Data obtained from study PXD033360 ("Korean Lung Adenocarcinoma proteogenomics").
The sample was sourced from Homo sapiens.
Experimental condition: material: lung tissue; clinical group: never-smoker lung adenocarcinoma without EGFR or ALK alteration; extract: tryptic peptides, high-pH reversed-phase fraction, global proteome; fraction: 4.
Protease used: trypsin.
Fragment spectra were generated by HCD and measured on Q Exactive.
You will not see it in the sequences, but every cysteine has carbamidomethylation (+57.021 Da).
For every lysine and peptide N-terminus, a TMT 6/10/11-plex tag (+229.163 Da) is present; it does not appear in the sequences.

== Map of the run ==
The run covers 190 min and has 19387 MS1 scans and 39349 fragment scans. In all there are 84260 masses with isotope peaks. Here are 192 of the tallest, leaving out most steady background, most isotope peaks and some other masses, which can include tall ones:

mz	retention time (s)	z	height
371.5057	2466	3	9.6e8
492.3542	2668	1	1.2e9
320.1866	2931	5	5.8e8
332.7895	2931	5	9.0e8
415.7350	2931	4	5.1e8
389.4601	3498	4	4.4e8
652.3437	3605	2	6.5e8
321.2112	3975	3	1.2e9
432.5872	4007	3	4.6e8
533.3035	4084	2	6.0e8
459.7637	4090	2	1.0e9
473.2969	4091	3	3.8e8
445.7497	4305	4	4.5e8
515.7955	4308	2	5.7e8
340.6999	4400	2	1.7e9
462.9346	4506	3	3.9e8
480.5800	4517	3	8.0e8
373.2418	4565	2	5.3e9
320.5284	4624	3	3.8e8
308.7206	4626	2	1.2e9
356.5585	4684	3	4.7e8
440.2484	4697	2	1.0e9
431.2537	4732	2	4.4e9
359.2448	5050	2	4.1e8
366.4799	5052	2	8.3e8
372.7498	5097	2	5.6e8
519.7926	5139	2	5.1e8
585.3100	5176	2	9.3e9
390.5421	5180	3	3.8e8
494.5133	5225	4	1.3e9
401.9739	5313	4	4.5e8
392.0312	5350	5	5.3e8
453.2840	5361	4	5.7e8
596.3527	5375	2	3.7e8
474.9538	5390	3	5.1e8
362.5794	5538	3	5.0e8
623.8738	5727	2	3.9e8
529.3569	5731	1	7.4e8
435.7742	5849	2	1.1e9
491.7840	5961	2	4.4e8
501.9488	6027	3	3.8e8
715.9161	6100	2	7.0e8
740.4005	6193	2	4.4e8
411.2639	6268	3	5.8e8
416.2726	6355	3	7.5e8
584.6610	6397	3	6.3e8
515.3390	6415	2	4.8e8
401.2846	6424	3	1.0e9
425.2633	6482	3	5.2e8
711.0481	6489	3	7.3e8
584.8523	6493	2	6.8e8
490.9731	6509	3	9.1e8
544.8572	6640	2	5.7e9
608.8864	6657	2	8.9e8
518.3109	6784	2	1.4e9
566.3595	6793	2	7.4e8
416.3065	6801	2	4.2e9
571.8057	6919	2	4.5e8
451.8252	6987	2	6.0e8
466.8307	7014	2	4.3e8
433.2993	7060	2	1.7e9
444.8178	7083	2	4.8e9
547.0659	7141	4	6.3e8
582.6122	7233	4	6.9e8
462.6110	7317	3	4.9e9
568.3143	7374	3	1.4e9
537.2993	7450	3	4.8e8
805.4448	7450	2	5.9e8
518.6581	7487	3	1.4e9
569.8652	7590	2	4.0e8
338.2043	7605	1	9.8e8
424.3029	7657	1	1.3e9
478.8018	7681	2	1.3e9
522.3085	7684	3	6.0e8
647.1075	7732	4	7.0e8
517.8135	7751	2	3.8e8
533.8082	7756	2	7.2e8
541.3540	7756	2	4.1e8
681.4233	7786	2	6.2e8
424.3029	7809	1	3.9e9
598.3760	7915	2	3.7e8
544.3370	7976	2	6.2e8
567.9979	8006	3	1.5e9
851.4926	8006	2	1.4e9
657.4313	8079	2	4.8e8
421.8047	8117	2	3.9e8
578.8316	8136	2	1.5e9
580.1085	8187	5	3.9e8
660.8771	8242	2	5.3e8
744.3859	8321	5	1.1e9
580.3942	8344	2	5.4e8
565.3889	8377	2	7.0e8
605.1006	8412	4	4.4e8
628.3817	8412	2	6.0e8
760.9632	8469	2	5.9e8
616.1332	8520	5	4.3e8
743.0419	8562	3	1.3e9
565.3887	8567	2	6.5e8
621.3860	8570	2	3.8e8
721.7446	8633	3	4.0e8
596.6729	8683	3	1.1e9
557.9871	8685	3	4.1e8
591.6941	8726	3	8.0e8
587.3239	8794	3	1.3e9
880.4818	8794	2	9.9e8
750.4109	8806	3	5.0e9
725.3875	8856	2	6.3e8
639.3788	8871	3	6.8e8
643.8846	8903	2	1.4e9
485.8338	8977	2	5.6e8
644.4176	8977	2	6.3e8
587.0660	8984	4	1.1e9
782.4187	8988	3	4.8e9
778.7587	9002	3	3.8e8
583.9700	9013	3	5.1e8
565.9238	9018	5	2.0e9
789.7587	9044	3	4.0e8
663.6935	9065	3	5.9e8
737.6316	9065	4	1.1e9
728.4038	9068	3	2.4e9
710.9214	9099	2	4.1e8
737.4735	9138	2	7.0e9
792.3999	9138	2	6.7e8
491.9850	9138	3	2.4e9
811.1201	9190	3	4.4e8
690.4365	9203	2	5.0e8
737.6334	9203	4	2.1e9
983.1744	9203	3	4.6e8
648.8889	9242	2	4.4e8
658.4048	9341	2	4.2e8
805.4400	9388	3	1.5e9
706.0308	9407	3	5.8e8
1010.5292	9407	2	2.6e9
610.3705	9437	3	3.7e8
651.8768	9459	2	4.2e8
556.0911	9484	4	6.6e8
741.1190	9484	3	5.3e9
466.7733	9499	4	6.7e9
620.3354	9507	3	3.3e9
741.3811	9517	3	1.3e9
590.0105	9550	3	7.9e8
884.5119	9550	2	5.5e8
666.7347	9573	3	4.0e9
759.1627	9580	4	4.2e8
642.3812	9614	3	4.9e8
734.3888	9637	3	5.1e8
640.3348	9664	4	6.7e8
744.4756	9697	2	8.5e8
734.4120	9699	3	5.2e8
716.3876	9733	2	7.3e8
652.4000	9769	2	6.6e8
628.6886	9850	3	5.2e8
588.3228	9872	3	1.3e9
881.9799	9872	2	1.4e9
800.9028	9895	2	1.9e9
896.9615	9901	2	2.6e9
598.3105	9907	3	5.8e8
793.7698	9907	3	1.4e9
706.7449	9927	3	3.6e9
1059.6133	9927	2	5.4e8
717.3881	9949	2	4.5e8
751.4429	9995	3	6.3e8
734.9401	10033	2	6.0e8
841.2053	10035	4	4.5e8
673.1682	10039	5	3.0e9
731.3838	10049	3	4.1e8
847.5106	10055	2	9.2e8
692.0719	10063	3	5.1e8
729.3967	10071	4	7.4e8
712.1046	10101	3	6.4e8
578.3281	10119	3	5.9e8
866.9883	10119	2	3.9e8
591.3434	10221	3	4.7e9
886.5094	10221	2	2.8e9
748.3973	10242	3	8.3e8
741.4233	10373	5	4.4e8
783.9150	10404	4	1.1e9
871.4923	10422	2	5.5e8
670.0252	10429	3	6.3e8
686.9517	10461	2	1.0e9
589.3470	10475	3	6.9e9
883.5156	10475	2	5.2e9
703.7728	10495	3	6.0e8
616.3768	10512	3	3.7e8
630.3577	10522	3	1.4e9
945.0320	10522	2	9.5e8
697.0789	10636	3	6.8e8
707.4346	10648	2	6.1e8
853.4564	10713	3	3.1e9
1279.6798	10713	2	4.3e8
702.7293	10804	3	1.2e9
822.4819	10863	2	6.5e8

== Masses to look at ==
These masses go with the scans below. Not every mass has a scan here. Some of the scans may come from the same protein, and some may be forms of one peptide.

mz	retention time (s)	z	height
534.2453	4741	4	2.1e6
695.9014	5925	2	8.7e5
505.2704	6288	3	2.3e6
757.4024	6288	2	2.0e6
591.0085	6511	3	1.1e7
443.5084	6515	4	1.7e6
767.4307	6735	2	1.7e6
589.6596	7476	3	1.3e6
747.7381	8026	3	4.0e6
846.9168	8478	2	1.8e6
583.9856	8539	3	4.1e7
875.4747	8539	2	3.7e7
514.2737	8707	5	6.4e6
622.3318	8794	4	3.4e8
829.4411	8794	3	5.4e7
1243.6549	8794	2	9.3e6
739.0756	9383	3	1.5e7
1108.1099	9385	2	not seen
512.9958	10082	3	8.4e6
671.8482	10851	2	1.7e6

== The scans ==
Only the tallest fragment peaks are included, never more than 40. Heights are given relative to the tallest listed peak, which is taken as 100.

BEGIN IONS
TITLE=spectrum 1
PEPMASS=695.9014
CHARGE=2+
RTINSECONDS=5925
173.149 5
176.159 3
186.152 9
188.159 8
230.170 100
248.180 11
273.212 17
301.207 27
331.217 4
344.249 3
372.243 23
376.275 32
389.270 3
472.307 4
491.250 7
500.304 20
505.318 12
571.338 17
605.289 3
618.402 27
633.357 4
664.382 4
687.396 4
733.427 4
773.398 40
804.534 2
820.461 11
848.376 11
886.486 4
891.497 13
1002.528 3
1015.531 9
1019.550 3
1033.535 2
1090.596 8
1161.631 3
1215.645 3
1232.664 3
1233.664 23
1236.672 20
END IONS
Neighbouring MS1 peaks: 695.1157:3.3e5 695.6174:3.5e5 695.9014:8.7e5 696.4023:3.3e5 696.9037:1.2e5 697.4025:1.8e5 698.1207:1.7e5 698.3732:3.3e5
Leading candidate: AAQASDLEK
Confidence in the match: 0.99
Other possibilities: n/a
Source protein: Transaldolase (TALDO1, P37837)
Explained peaks: whole tag = 230.170 | a1 = 273.212 | b1 = 301.207 | a2 = 344.249 | b2 = 372.243 | y1 = 376.275 | a3 = 472.307 | b3 = 500.304 | y2 = 505.318 | b4 = 571.338 | y3 = 618.402 | y4 = 733.427 | b6 = 773.398 | y5 = 820.461 | b7 = 886.486 | y6 = 891.497 | y7-NH3 = 1002.528 | b8 = 1015.531 | y7 = 1019.550 | y8 = 1090.596

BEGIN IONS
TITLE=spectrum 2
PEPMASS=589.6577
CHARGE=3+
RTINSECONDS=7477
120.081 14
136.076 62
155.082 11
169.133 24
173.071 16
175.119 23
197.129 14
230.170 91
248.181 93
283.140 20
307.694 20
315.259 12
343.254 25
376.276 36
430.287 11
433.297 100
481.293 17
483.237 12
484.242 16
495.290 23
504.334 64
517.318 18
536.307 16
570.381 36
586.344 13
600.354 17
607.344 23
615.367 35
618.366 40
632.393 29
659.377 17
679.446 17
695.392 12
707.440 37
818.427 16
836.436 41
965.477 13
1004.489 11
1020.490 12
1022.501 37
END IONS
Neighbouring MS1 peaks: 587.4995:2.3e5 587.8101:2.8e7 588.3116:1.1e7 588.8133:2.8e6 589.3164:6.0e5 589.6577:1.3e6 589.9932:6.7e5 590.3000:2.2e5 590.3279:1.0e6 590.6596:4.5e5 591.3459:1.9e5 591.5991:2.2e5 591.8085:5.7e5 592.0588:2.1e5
Leading candidate: LSSTW(diox)EGIQAGK
Confidence in the match: 0.90
Other possibilities: n/a
Source protein: Transaldolase (TALDO1, P37837)
Explained peaks: whole tag = 230.170 | a1 = 315.259 | b1 = 343.254 | y1 = 376.276 | b2 = 430.287 | y2 = 433.297 | y3 = 504.334 | b3 = 517.318 | b4-H2O = 600.354 | y4-NH3 = 615.367 | b4 = 618.366 | y4 = 632.393 | b5-H2O = 818.427 | b5 = 836.436 | b6 = 965.477 | b7-H2O = 1004.489 | b7 = 1022.501

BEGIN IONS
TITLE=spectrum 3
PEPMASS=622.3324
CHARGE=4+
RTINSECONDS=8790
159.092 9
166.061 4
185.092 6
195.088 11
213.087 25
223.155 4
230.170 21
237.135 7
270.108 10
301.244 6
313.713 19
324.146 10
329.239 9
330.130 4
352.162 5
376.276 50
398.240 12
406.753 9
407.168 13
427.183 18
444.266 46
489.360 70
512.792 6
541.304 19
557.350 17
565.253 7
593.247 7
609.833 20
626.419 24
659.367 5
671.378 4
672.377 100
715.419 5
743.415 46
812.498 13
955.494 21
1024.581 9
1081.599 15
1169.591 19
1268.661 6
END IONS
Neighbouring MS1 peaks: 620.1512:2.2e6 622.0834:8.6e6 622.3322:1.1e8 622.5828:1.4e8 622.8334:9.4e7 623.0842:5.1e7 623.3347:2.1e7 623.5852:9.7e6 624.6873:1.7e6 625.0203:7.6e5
Leading candidate: VDIDAPDVDVHGPDWHLK
Confidence in the match: 0.99
Other possibilities: n/a
Source protein: Neuroblast differentiation-associated protein AHNAK (AHNAK, Q09666)
Explained peaks: immonium W = 159.092 | int(PD-CO) = 185.092 | int(HG) = 195.088 | int(PD) = 213.087 | whole tag = 230.170 | int(VH) = 237.135 | int(GPD) = 270.108 | a1 = 301.244 | y3²⁺ = 313.713 | int(WH) = 324.146 | b1 = 329.239 | int(DVD) = 330.130 | int(DVH) = 352.162 | y1 = 376.276 | y4-NH3²⁺ = 398.240 | y4²⁺ = 406.753 | int(HGPD) = 407.168 | int(PDVD) = 427.183 | b2 = 444.266 | y2 = 489.360 | y6²⁺ = 512.792 | y7²⁺ = 541.304 | b3 = 557.350 | y8²⁺ = 609.833 | y3 = 626.419 | y9²⁺ = 659.367 | b4 = 672.377 | a5 = 715.419 | b5 = 743.415 | y4 = 812.498 | b7 = 955.494 | y6 = 1024.581 | y7 = 1081.599 | b9 = 1169.591 | b10 = 1268.661

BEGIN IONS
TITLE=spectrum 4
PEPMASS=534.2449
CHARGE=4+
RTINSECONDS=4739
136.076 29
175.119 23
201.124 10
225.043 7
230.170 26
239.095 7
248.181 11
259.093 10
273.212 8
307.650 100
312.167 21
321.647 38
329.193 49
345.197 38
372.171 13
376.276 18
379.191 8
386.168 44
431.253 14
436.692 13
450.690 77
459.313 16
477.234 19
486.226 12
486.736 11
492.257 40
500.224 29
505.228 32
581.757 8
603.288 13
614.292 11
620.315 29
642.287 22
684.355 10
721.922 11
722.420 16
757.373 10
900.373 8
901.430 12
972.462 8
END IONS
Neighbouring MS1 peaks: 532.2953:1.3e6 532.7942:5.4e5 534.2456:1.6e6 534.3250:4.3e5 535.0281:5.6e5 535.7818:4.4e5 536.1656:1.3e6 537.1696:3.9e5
Leading candidate: DCHEEVYAGSHQYPGR
Confidence in the match: 0.99
Other possibilities: n/a
Source protein: Golgi resident protein GCP60 (ACBD3, Q9H3P7)
Explained peaks: immonium Y = 136.076 | y1 = 175.119 | whole tag = 230.170 | int(EE) = 259.093 | y3-NH3 = 312.167 | b3²⁺ = 321.647 | y3 = 329.193 | b1 = 345.197 | y6²⁺ = 379.191 | b4²⁺ = 386.168 | b5²⁺ = 450.690 | a2 = 477.234 | y9²⁺ = 486.736 | y4 = 492.257 | b6²⁺ = 500.224 | b2 = 505.228 | b7²⁺ = 581.757 | y5-NH3 = 603.288 | a3 = 614.292 | y5 = 620.315 | b3 = 642.287 | y6 = 757.373 | b5 = 900.373 | y8 = 901.430 | y9 = 972.462

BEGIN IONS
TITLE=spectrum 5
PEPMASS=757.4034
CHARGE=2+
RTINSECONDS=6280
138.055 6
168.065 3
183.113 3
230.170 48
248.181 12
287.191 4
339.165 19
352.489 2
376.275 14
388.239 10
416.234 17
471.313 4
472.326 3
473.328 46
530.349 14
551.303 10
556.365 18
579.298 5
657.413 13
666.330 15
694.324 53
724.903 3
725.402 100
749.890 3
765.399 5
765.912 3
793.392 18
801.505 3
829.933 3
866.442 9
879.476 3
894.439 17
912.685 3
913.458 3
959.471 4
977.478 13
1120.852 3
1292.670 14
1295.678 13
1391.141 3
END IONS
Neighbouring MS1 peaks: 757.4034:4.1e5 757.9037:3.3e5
Leading candidate: GEYDVTM(ox)PK
Confidence in the match: 0.99
Other possibilities: n/a
Source protein: Neuroblast differentiation-associated protein AHNAK (AHNAK, Q09666)
Explained peaks: whole tag = 230.170 | b1 = 287.191 | y1 = 376.275 | a2 = 388.239 | b2 = 416.234 | y2 = 473.328 | a3 = 551.303 | y3-CH4SO = 556.365 | b3 = 579.298 | y4-CH4SO = 657.413 | a4 = 666.330 | b4 = 694.324 | p-CH4SO²⁺ = 725.402 | a5 = 765.399 | b5 = 793.392 | a6 = 866.442 | b6 = 894.439 | b7-CH4SO = 977.478

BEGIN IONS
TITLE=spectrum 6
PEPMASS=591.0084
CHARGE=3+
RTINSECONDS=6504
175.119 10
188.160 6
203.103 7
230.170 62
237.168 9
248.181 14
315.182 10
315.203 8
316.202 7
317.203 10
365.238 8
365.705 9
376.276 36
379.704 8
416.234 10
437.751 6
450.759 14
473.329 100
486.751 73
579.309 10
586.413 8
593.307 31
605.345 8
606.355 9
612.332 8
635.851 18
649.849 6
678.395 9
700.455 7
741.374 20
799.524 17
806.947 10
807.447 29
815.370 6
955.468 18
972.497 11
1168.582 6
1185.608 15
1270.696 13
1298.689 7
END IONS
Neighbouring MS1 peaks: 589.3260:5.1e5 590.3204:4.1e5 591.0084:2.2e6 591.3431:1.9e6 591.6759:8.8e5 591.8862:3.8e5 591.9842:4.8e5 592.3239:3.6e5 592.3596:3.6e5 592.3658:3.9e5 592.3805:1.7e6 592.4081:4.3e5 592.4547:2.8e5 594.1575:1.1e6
Leading candidate: GEGREVDVNLPK
Confidence in the match: 0.99
Other possibilities: n/a
Source protein: Neuroblast differentiation-associated protein AHNAK (AHNAK, Q09666)
Explained peaks: whole tag = 230.170 | y2²⁺ = 237.168 | b4²⁺ = 315.182 | y1 = 376.276 | b5²⁺ = 379.704 | b2 = 416.234 | y2 = 473.329 | b7²⁺ = 486.751 | y3 = 586.413 | b9²⁺ = 593.307 | b4-NH3 = 612.332 | b10²⁺ = 649.849 | y10²⁺ = 678.395 | y4 = 700.455 | b5-NH3 = 741.374 | y5 = 799.524 | b7-NH3 = 955.468 | b7 = 972.497 | b9-NH3 = 1168.582 | b9 = 1185.608 | a10 = 1270.696 | b10 = 1298.689

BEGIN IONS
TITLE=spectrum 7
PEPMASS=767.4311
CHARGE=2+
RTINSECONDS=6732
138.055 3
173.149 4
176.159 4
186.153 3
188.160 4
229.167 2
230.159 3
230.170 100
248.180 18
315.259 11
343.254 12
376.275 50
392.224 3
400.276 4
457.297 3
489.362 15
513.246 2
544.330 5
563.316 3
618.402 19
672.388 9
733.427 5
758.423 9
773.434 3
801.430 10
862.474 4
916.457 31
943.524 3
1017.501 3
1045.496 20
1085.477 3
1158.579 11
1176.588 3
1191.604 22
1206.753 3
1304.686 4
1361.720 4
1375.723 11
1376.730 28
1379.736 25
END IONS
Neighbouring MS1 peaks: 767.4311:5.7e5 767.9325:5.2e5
Leading candidate: LGGSQEDQ(deam)IK
Confidence in the match: 0.99
Other possibilities: n/a
Source protein: Transaldolase (TALDO1, P37837)
Explained peaks: whole tag = 230.170 | a1 = 315.259 | b1 = 343.254 | y1 = 376.275 | b2 = 400.276 | b3 = 457.297 | y2 = 489.362 | b4 = 544.330 | y3 = 618.402 | b5 = 672.388 | y4 = 733.427 | p-H2O²⁺ = 758.423 | a6 = 773.434 | b6 = 801.430 | y5 = 862.474 | b7 = 916.457 | a8 = 1017.501 | b8 = 1045.496 | b9 = 1158.579 | y9 = 1191.604

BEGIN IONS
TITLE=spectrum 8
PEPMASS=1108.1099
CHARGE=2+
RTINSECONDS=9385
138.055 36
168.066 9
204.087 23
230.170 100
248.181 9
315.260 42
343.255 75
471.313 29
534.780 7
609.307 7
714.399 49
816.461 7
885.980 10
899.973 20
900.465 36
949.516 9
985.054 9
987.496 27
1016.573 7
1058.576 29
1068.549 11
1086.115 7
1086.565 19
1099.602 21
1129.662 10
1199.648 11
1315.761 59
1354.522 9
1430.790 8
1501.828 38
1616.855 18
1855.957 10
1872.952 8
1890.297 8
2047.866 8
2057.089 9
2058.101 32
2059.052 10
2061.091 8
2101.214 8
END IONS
Leading candidate: IQQDADSVITVGRGEVVTV
Confidence in the match: 0.99
Other possibilities: n/a
Source protein: Golgi resident protein GCP60 (ACBD3, Q9H3P7)
Explained peaks: whole tag = 230.170 | a1 = 315.260 | b1 = 343.255 | b2 = 471.313 | b4 = 714.399 | y8 = 816.461 | b15²⁺ = 899.973 | b6 = 900.465 | b16²⁺ = 949.516 | b7 = 987.496 | y10 = 1016.573 | a8 = 1058.576 | b8-H2O = 1068.549 | b8 = 1086.565 | p-NH3²⁺ = 1099.602 | y11 = 1129.662 | b9 = 1199.648 | y13 = 1315.761 | y14 = 1430.790 | y15 = 1501.828 | y16 = 1616.855 | y18-NH3 = 1855.957 | y18 = 1872.952

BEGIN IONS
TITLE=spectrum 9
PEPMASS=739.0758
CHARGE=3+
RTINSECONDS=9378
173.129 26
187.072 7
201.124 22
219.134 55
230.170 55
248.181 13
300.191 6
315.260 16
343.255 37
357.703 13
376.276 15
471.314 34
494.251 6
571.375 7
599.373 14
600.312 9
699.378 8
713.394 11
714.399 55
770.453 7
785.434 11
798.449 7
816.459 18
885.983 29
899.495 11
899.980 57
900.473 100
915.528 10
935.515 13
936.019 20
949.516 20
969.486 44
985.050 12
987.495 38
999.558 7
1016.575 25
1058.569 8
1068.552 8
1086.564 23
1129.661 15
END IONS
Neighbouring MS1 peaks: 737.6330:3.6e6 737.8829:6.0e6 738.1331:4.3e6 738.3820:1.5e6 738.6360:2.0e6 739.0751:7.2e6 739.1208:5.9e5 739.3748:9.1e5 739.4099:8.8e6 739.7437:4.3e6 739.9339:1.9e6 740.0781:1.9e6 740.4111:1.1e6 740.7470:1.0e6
Same neutral mass as scan 8, at another charge and at about the same time. The peaks in common include that scan's b4, b7, b8, b15²⁺, b16²⁺, y8, y10 and y11.
Leading candidate: IQQDADSVITVGRGEVVTV
Confidence in the match: 0.99
Other possibilities: n/a
Source protein: Golgi resident protein GCP60 (ACBD3, Q9H3P7)
Explained peaks: int(DA) = 187.072 | y2-H2O = 201.124 | y2 = 219.134 | whole tag = 230.170 | y3-H2O = 300.191 | a1 = 315.260 | b1 = 343.255 | b2 = 471.314 | a3 = 571.375 | b3 = 599.373 | b4 = 714.399 | b5 = 785.434 | y8-H2O = 798.449 | y8 = 816.459 | b15²⁺ = 899.980 | y9 = 915.528 | b16²⁺ = 949.516 | b7-H2O = 969.486 | b7 = 987.495 | y10-NH3 = 999.558 | y10 = 1016.575 | a8 = 1058.569 | b8-H2O = 1068.552 | b8 = 1086.564 | y11 = 1129.661

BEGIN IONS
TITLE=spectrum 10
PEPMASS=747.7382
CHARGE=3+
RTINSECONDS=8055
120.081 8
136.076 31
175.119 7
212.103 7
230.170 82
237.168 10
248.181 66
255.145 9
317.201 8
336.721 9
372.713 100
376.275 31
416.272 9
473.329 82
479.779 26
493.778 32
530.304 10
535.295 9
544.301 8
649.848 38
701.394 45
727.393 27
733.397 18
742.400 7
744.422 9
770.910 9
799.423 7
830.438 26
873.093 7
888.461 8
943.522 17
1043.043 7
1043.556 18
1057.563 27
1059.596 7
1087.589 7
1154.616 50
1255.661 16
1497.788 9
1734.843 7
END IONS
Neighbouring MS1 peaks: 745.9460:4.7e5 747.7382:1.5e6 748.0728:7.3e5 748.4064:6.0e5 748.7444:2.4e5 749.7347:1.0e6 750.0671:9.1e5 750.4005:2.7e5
Leading candidate: GSRVDIETPNLEGTLTGPR
Confidence in the match: 0.99
Other possibilities: n/a
Source protein: Neuroblast differentiation-associated protein AHNAK (AHNAK, Q09666)
Explained peaks: y1 = 175.119 | int(PN) = 212.103 | whole tag = 230.170 | y2-NH3 = 255.145 | b5²⁺ = 372.713 | b7²⁺ = 493.778 | b8-H2O²⁺ = 535.295 | b8²⁺ = 544.301 | b10²⁺ = 649.848 | y7 = 701.394 | b5-NH3 = 727.393 | b5 = 744.422 | b12²⁺ = 770.910 | b13²⁺ = 799.423 | y8 = 830.438 | y9 = 943.522 | y10 = 1057.563 | a8 = 1059.596 | b8 = 1087.589 | y11 = 1154.616 | y12 = 1255.661 | y14 = 1497.788

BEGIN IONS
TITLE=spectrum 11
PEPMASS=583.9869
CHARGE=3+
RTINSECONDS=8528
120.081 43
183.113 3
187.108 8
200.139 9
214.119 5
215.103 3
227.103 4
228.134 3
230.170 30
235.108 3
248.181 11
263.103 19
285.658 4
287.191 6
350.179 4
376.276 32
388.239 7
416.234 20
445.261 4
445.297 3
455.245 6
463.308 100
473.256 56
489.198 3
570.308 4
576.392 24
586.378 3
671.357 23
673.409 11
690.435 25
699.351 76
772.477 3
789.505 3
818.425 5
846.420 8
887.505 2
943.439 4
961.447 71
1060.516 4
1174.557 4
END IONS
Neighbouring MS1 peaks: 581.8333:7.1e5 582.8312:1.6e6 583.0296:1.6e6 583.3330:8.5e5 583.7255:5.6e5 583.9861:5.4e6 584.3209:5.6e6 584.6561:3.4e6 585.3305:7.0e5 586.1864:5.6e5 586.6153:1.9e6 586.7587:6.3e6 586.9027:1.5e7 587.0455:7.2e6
Leading candidate: GEGPEFDVNLSK
Confidence in the match: 0.99
Other possibilities: n/a
Source protein: Neuroblast differentiation-associated protein AHNAK (AHNAK, Q09666)
Explained peaks: immonium F = 120.081 | int(DV-CO) = 187.108 | int(NL-CO) = 200.139 | int(VN) = 214.119 | int(DV) = 215.103 | int(PE) = 227.103 | int(NL) = 228.134 | whole tag = 230.170 | int(FD-CO) = 235.108 | int(FD) = 263.103 | b1 = 287.191 | y1 = 376.276 | a2 = 388.239 | b2 = 416.234 | a3 = 445.261 | y2-H2O = 445.297 | b3-H2O = 455.245 | y2 = 463.308 | b3 = 473.256 | int(PEFD) = 489.198 | b4 = 570.308 | y3 = 576.392 | a5 = 671.357 | y4-NH3 = 673.409 | y4 = 690.435 | b5 = 699.351 | y5-NH3 = 772.477 | y5 = 789.505 | a6 = 818.425 | b6 = 846.420 | y6-NH3 = 887.505 | b7-H2O = 943.439 | b7 = 961.447 | b8 = 1060.516 | b9 = 1174.557

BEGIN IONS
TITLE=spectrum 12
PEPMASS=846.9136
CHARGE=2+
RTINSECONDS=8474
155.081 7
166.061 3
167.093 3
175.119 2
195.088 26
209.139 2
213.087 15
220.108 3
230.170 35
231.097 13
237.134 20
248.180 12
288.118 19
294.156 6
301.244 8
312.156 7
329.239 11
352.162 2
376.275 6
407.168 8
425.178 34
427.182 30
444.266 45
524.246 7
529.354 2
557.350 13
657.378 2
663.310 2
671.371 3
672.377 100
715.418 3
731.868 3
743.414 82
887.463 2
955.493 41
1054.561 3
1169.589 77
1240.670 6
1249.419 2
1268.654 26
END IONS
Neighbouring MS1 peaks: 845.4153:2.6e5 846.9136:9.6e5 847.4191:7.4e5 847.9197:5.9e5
Relative to scan 3, the neutral mass is about 793.49 Da lighter. Recurring here: that scan's b1, b2, b3, b4, b5, b7, b9 and b10. Moved by the same mass: that scan's y6 to 231.097 (y2 here), y7 to 288.118 (y3 here).
Leading candidate: VDIDAPDVDVHGPD
Confidence in the match: 0.99
Other possibilities: n/a
Source protein: Neuroblast differentiation-associated protein AHNAK (AHNAK, Q09666)
Explained peaks: int(GP) = 155.081 | int(HG-CO) = 167.093 | int(HG) = 195.088 | int(VH-CO) = 209.139 | y2-H2O = 213.087 | whole tag = 230.170 | y2 = 231.097 | int(VH) = 237.134 | y3 = 288.118 | int(VHG) = 294.156 | a1 = 301.244 | int(PDV) = 312.156 | b1 = 329.239 | int(DVH) = 352.162 | y4-H2O = 407.168 | y4 = 425.178 | int(PDVD) = 427.182 | b2 = 444.266 | y5 = 524.246 | a3 = 529.354 | b3 = 557.350 | int(PDVDVH) = 663.310 | b4 = 672.377 | a5 = 715.418 | b12²⁺ = 731.868 | b5 = 743.414 | b7 = 955.493 | b8 = 1054.561 | b9 = 1169.589 | a10 = 1240.670 | b10 = 1268.654

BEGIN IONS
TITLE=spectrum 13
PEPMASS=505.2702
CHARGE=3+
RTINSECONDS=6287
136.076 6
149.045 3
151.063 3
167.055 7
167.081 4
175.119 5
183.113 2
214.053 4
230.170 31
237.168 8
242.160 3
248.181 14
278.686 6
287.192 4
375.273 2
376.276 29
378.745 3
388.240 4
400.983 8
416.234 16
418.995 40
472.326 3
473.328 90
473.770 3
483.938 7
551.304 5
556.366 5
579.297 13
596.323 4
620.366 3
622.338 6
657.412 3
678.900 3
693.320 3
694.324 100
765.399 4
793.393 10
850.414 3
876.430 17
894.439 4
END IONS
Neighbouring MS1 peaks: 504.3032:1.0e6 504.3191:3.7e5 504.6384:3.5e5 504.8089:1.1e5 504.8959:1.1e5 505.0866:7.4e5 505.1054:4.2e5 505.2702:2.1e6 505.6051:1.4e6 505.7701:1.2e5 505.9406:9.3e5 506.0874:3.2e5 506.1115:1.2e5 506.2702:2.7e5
Same neutral mass as scan 5, at another charge and at about the same time. Recurring here: scan 5's b1, b2, b3, b4, b5, b6, y1 and y2.
Leading candidate: GEYDVTM(ox)PK
Confidence in the match: 0.99
Other possibilities: n/a
Source protein: Neuroblast differentiation-associated protein AHNAK (AHNAK, Q09666)
Explained peaks: immonium Y = 136.076 | whole tag = 230.170 | y2²⁺ = 237.168 | b1 = 287.192 | y1 = 376.276 | a2 = 388.240 | b2 = 416.234 | y2 = 473.328 | p-CH4SO³⁺ = 483.938 | a3 = 551.304 | y3-CH4SO = 556.366 | b3 = 579.297 | y3 = 620.366 | y4-CH4SO = 657.412 | b4 = 694.324 | a5 = 765.399 | b5 = 793.393 | b6-H2O = 876.430 | b6 = 894.439

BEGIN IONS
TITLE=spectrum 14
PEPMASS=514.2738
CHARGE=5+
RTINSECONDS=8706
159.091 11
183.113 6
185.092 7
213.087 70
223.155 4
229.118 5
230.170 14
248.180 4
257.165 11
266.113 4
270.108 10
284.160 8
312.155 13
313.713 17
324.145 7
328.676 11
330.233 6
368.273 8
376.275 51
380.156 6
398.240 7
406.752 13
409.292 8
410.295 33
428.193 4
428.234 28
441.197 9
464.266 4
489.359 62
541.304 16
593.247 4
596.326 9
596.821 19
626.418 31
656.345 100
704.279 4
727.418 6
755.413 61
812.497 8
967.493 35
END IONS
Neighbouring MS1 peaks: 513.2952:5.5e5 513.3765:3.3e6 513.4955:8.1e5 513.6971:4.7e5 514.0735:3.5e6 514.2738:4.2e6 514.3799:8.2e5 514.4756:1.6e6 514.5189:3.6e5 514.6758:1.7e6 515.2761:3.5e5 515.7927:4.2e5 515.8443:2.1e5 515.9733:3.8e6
Leading candidate: M(ox)DIDVPDVEVQGPDWHLK
Confidence in the match: 0.90
Other possibilities: n/a
Source protein: Neuroblast differentiation-associated protein AHNAK (AHNAK, Q09666)
Explained peaks: immonium W = 159.091 | whole tag = 230.170 | int(GPD) = 270.108 | int(DVP) = 312.155 | y3²⁺ = 313.713 | y1 = 376.275 | y4-NH3²⁺ = 398.240 | y4²⁺ = 406.752 | b2-CH4SO = 428.234 | int(PDVE) = 441.197 | y5²⁺ = 464.266 | y2 = 489.359 | y7²⁺ = 541.304 | y8-H2O²⁺ = 596.326 | y8-NH3²⁺ = 596.821 | y3 = 626.418 | b4-CH4SO = 656.345 | b5-CH4SO = 755.413 | y4 = 812.497 | b7-CH4SO = 967.493

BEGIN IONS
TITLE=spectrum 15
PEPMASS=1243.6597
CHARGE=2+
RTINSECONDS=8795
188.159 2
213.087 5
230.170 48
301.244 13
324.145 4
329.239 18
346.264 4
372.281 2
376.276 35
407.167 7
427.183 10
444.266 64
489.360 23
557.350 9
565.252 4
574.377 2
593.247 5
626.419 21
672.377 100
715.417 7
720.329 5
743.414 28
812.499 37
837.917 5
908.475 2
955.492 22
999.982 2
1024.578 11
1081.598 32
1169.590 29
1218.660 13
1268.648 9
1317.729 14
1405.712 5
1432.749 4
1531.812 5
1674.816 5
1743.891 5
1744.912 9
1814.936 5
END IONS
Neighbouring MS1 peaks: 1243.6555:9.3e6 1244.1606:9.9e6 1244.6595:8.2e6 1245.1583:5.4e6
The same neutral mass as scan 3, in a different charge state and at about the same time. Shared peaks include that scan's b9, b10, y1, y2, y3, y4, y6 and y7.
Leading candidate: VDIDAPDVDVHGPDWHLK
Confidence in the match: 0.99
Other possibilities: n/a
Source protein: Neuroblast differentiation-associated protein AHNAK (AHNAK, Q09666)
Explained peaks: int(PD) = 213.087 | whole tag = 230.170 | a1 = 301.244 | int(WH) = 324.145 | b1 = 329.239 | y1 = 376.276 | int(HGPD) = 407.167 | int(PDVD) = 427.183 | b2 = 444.266 | y2 = 489.360 | b3 = 557.350 | y3 = 626.419 | b4 = 672.377 | a5 = 715.417 | b5 = 743.414 | y4 = 812.499 | b14²⁺ = 837.917 | b7 = 955.492 | y6 = 1024.578 | y7 = 1081.598 | b9 = 1169.590 | y8 = 1218.660 | b10 = 1268.648 | y9 = 1317.729 | b11 = 1405.712 | y10 = 1432.749 | y11 = 1531.812 | b14 = 1674.816 | y13 = 1743.891 | y14 = 1814.936

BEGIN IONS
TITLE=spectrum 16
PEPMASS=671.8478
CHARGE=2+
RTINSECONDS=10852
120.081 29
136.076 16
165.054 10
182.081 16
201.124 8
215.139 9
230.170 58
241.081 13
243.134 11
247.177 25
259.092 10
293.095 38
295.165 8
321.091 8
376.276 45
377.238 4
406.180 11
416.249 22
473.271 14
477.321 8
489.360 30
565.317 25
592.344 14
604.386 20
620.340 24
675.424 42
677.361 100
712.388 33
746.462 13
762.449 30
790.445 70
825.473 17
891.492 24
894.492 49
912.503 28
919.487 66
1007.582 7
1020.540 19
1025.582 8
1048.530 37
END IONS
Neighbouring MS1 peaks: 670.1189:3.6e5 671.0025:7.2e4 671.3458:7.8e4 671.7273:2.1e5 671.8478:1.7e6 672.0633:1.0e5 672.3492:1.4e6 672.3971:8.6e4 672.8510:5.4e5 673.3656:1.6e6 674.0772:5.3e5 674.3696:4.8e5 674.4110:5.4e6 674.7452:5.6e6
Leading candidate: WGFGLEELY
Confidence in the match: 0.99
Other possibilities: n/a
Source protein: Golgi resident protein GCP60 (ACBD3, Q9H3P7)
Explained peaks: immonium F = 120.081 | immonium Y = 136.076 | y1 = 182.081 | int(LE-CO) = 215.139 | whole tag = 230.170 | int(EE-H2O) = 241.081 | int(LE) = 243.134 | int(EE) = 259.092 | y2 = 295.165 | b1 = 416.249 | b2 = 473.271 | a3 = 592.344 | b3 = 620.340 | b4 = 677.361 | a5 = 762.449 | b5 = 790.445 | a6 = 891.492 | b6 = 919.487 | a7 = 1020.540 | b7 = 1048.530

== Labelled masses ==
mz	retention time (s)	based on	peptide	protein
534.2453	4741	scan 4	DCHEEVYAGSHQYPGR	ACBD3
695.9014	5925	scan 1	AAQASDLEK	TALDO1
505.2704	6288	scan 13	GEYDVTM(ox)PK	AHNAK
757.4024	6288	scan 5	GEYDVTM(ox)PK	AHNAK
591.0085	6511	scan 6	GEGREVDVNLPK	AHNAK
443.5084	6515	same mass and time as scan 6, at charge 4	GEGREVDVNLPK	AHNAK
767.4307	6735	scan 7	LGGSQEDQ(deam)IK	TALDO1
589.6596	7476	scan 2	LSSTW(diox)EGIQAGK	TALDO1
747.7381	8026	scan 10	GSRVDIETPNLEGTLTGPR	AHNAK
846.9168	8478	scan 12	VDIDAPDVDVHGPD	AHNAK
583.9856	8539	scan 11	GEGPEFDVNLSK	AHNAK
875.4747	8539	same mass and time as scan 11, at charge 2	GEGPEFDVNLSK	AHNAK
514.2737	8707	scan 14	M(ox)DIDVPDVEVQGPDWHLK	AHNAK
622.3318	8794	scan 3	VDIDAPDVDVHGPDWHLK	AHNAK
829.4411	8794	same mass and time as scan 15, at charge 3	VDIDAPDVDVHGPDWHLK	AHNAK
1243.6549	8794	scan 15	VDIDAPDVDVHGPDWHLK	AHNAK
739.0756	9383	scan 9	IQQDADSVITVGRGEVVTV	ACBD3
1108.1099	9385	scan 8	IQQDADSVITVGRGEVVTV	ACBD3
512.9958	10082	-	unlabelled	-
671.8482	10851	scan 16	WGFGLEELY	ACBD3

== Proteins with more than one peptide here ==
- Scans 1, 2 and 7: 3 peptides of Transaldolase (TALDO1, P37837). These scans cover residues 72-81, 143-154 and 278-286 of its 337 residues.
- Scans 3, 5, 6, 10, 11, 12, 13, 14 and 15: 7 peptides of Neuroblast differentiation-associated protein AHNAK (AHNAK, Q09666). These scans cover residues 538-556, 731-748, 834-842, 859-876, 1013-1024 and 1269-1280 of its 5890 residues.
- Scans 4, 8, 9 and 16: 3 peptides of Golgi resident protein GCP60 (ACBD3, Q9H3P7). These scans cover residues 79-87, 387-405 and 486-501 of its 528 residues.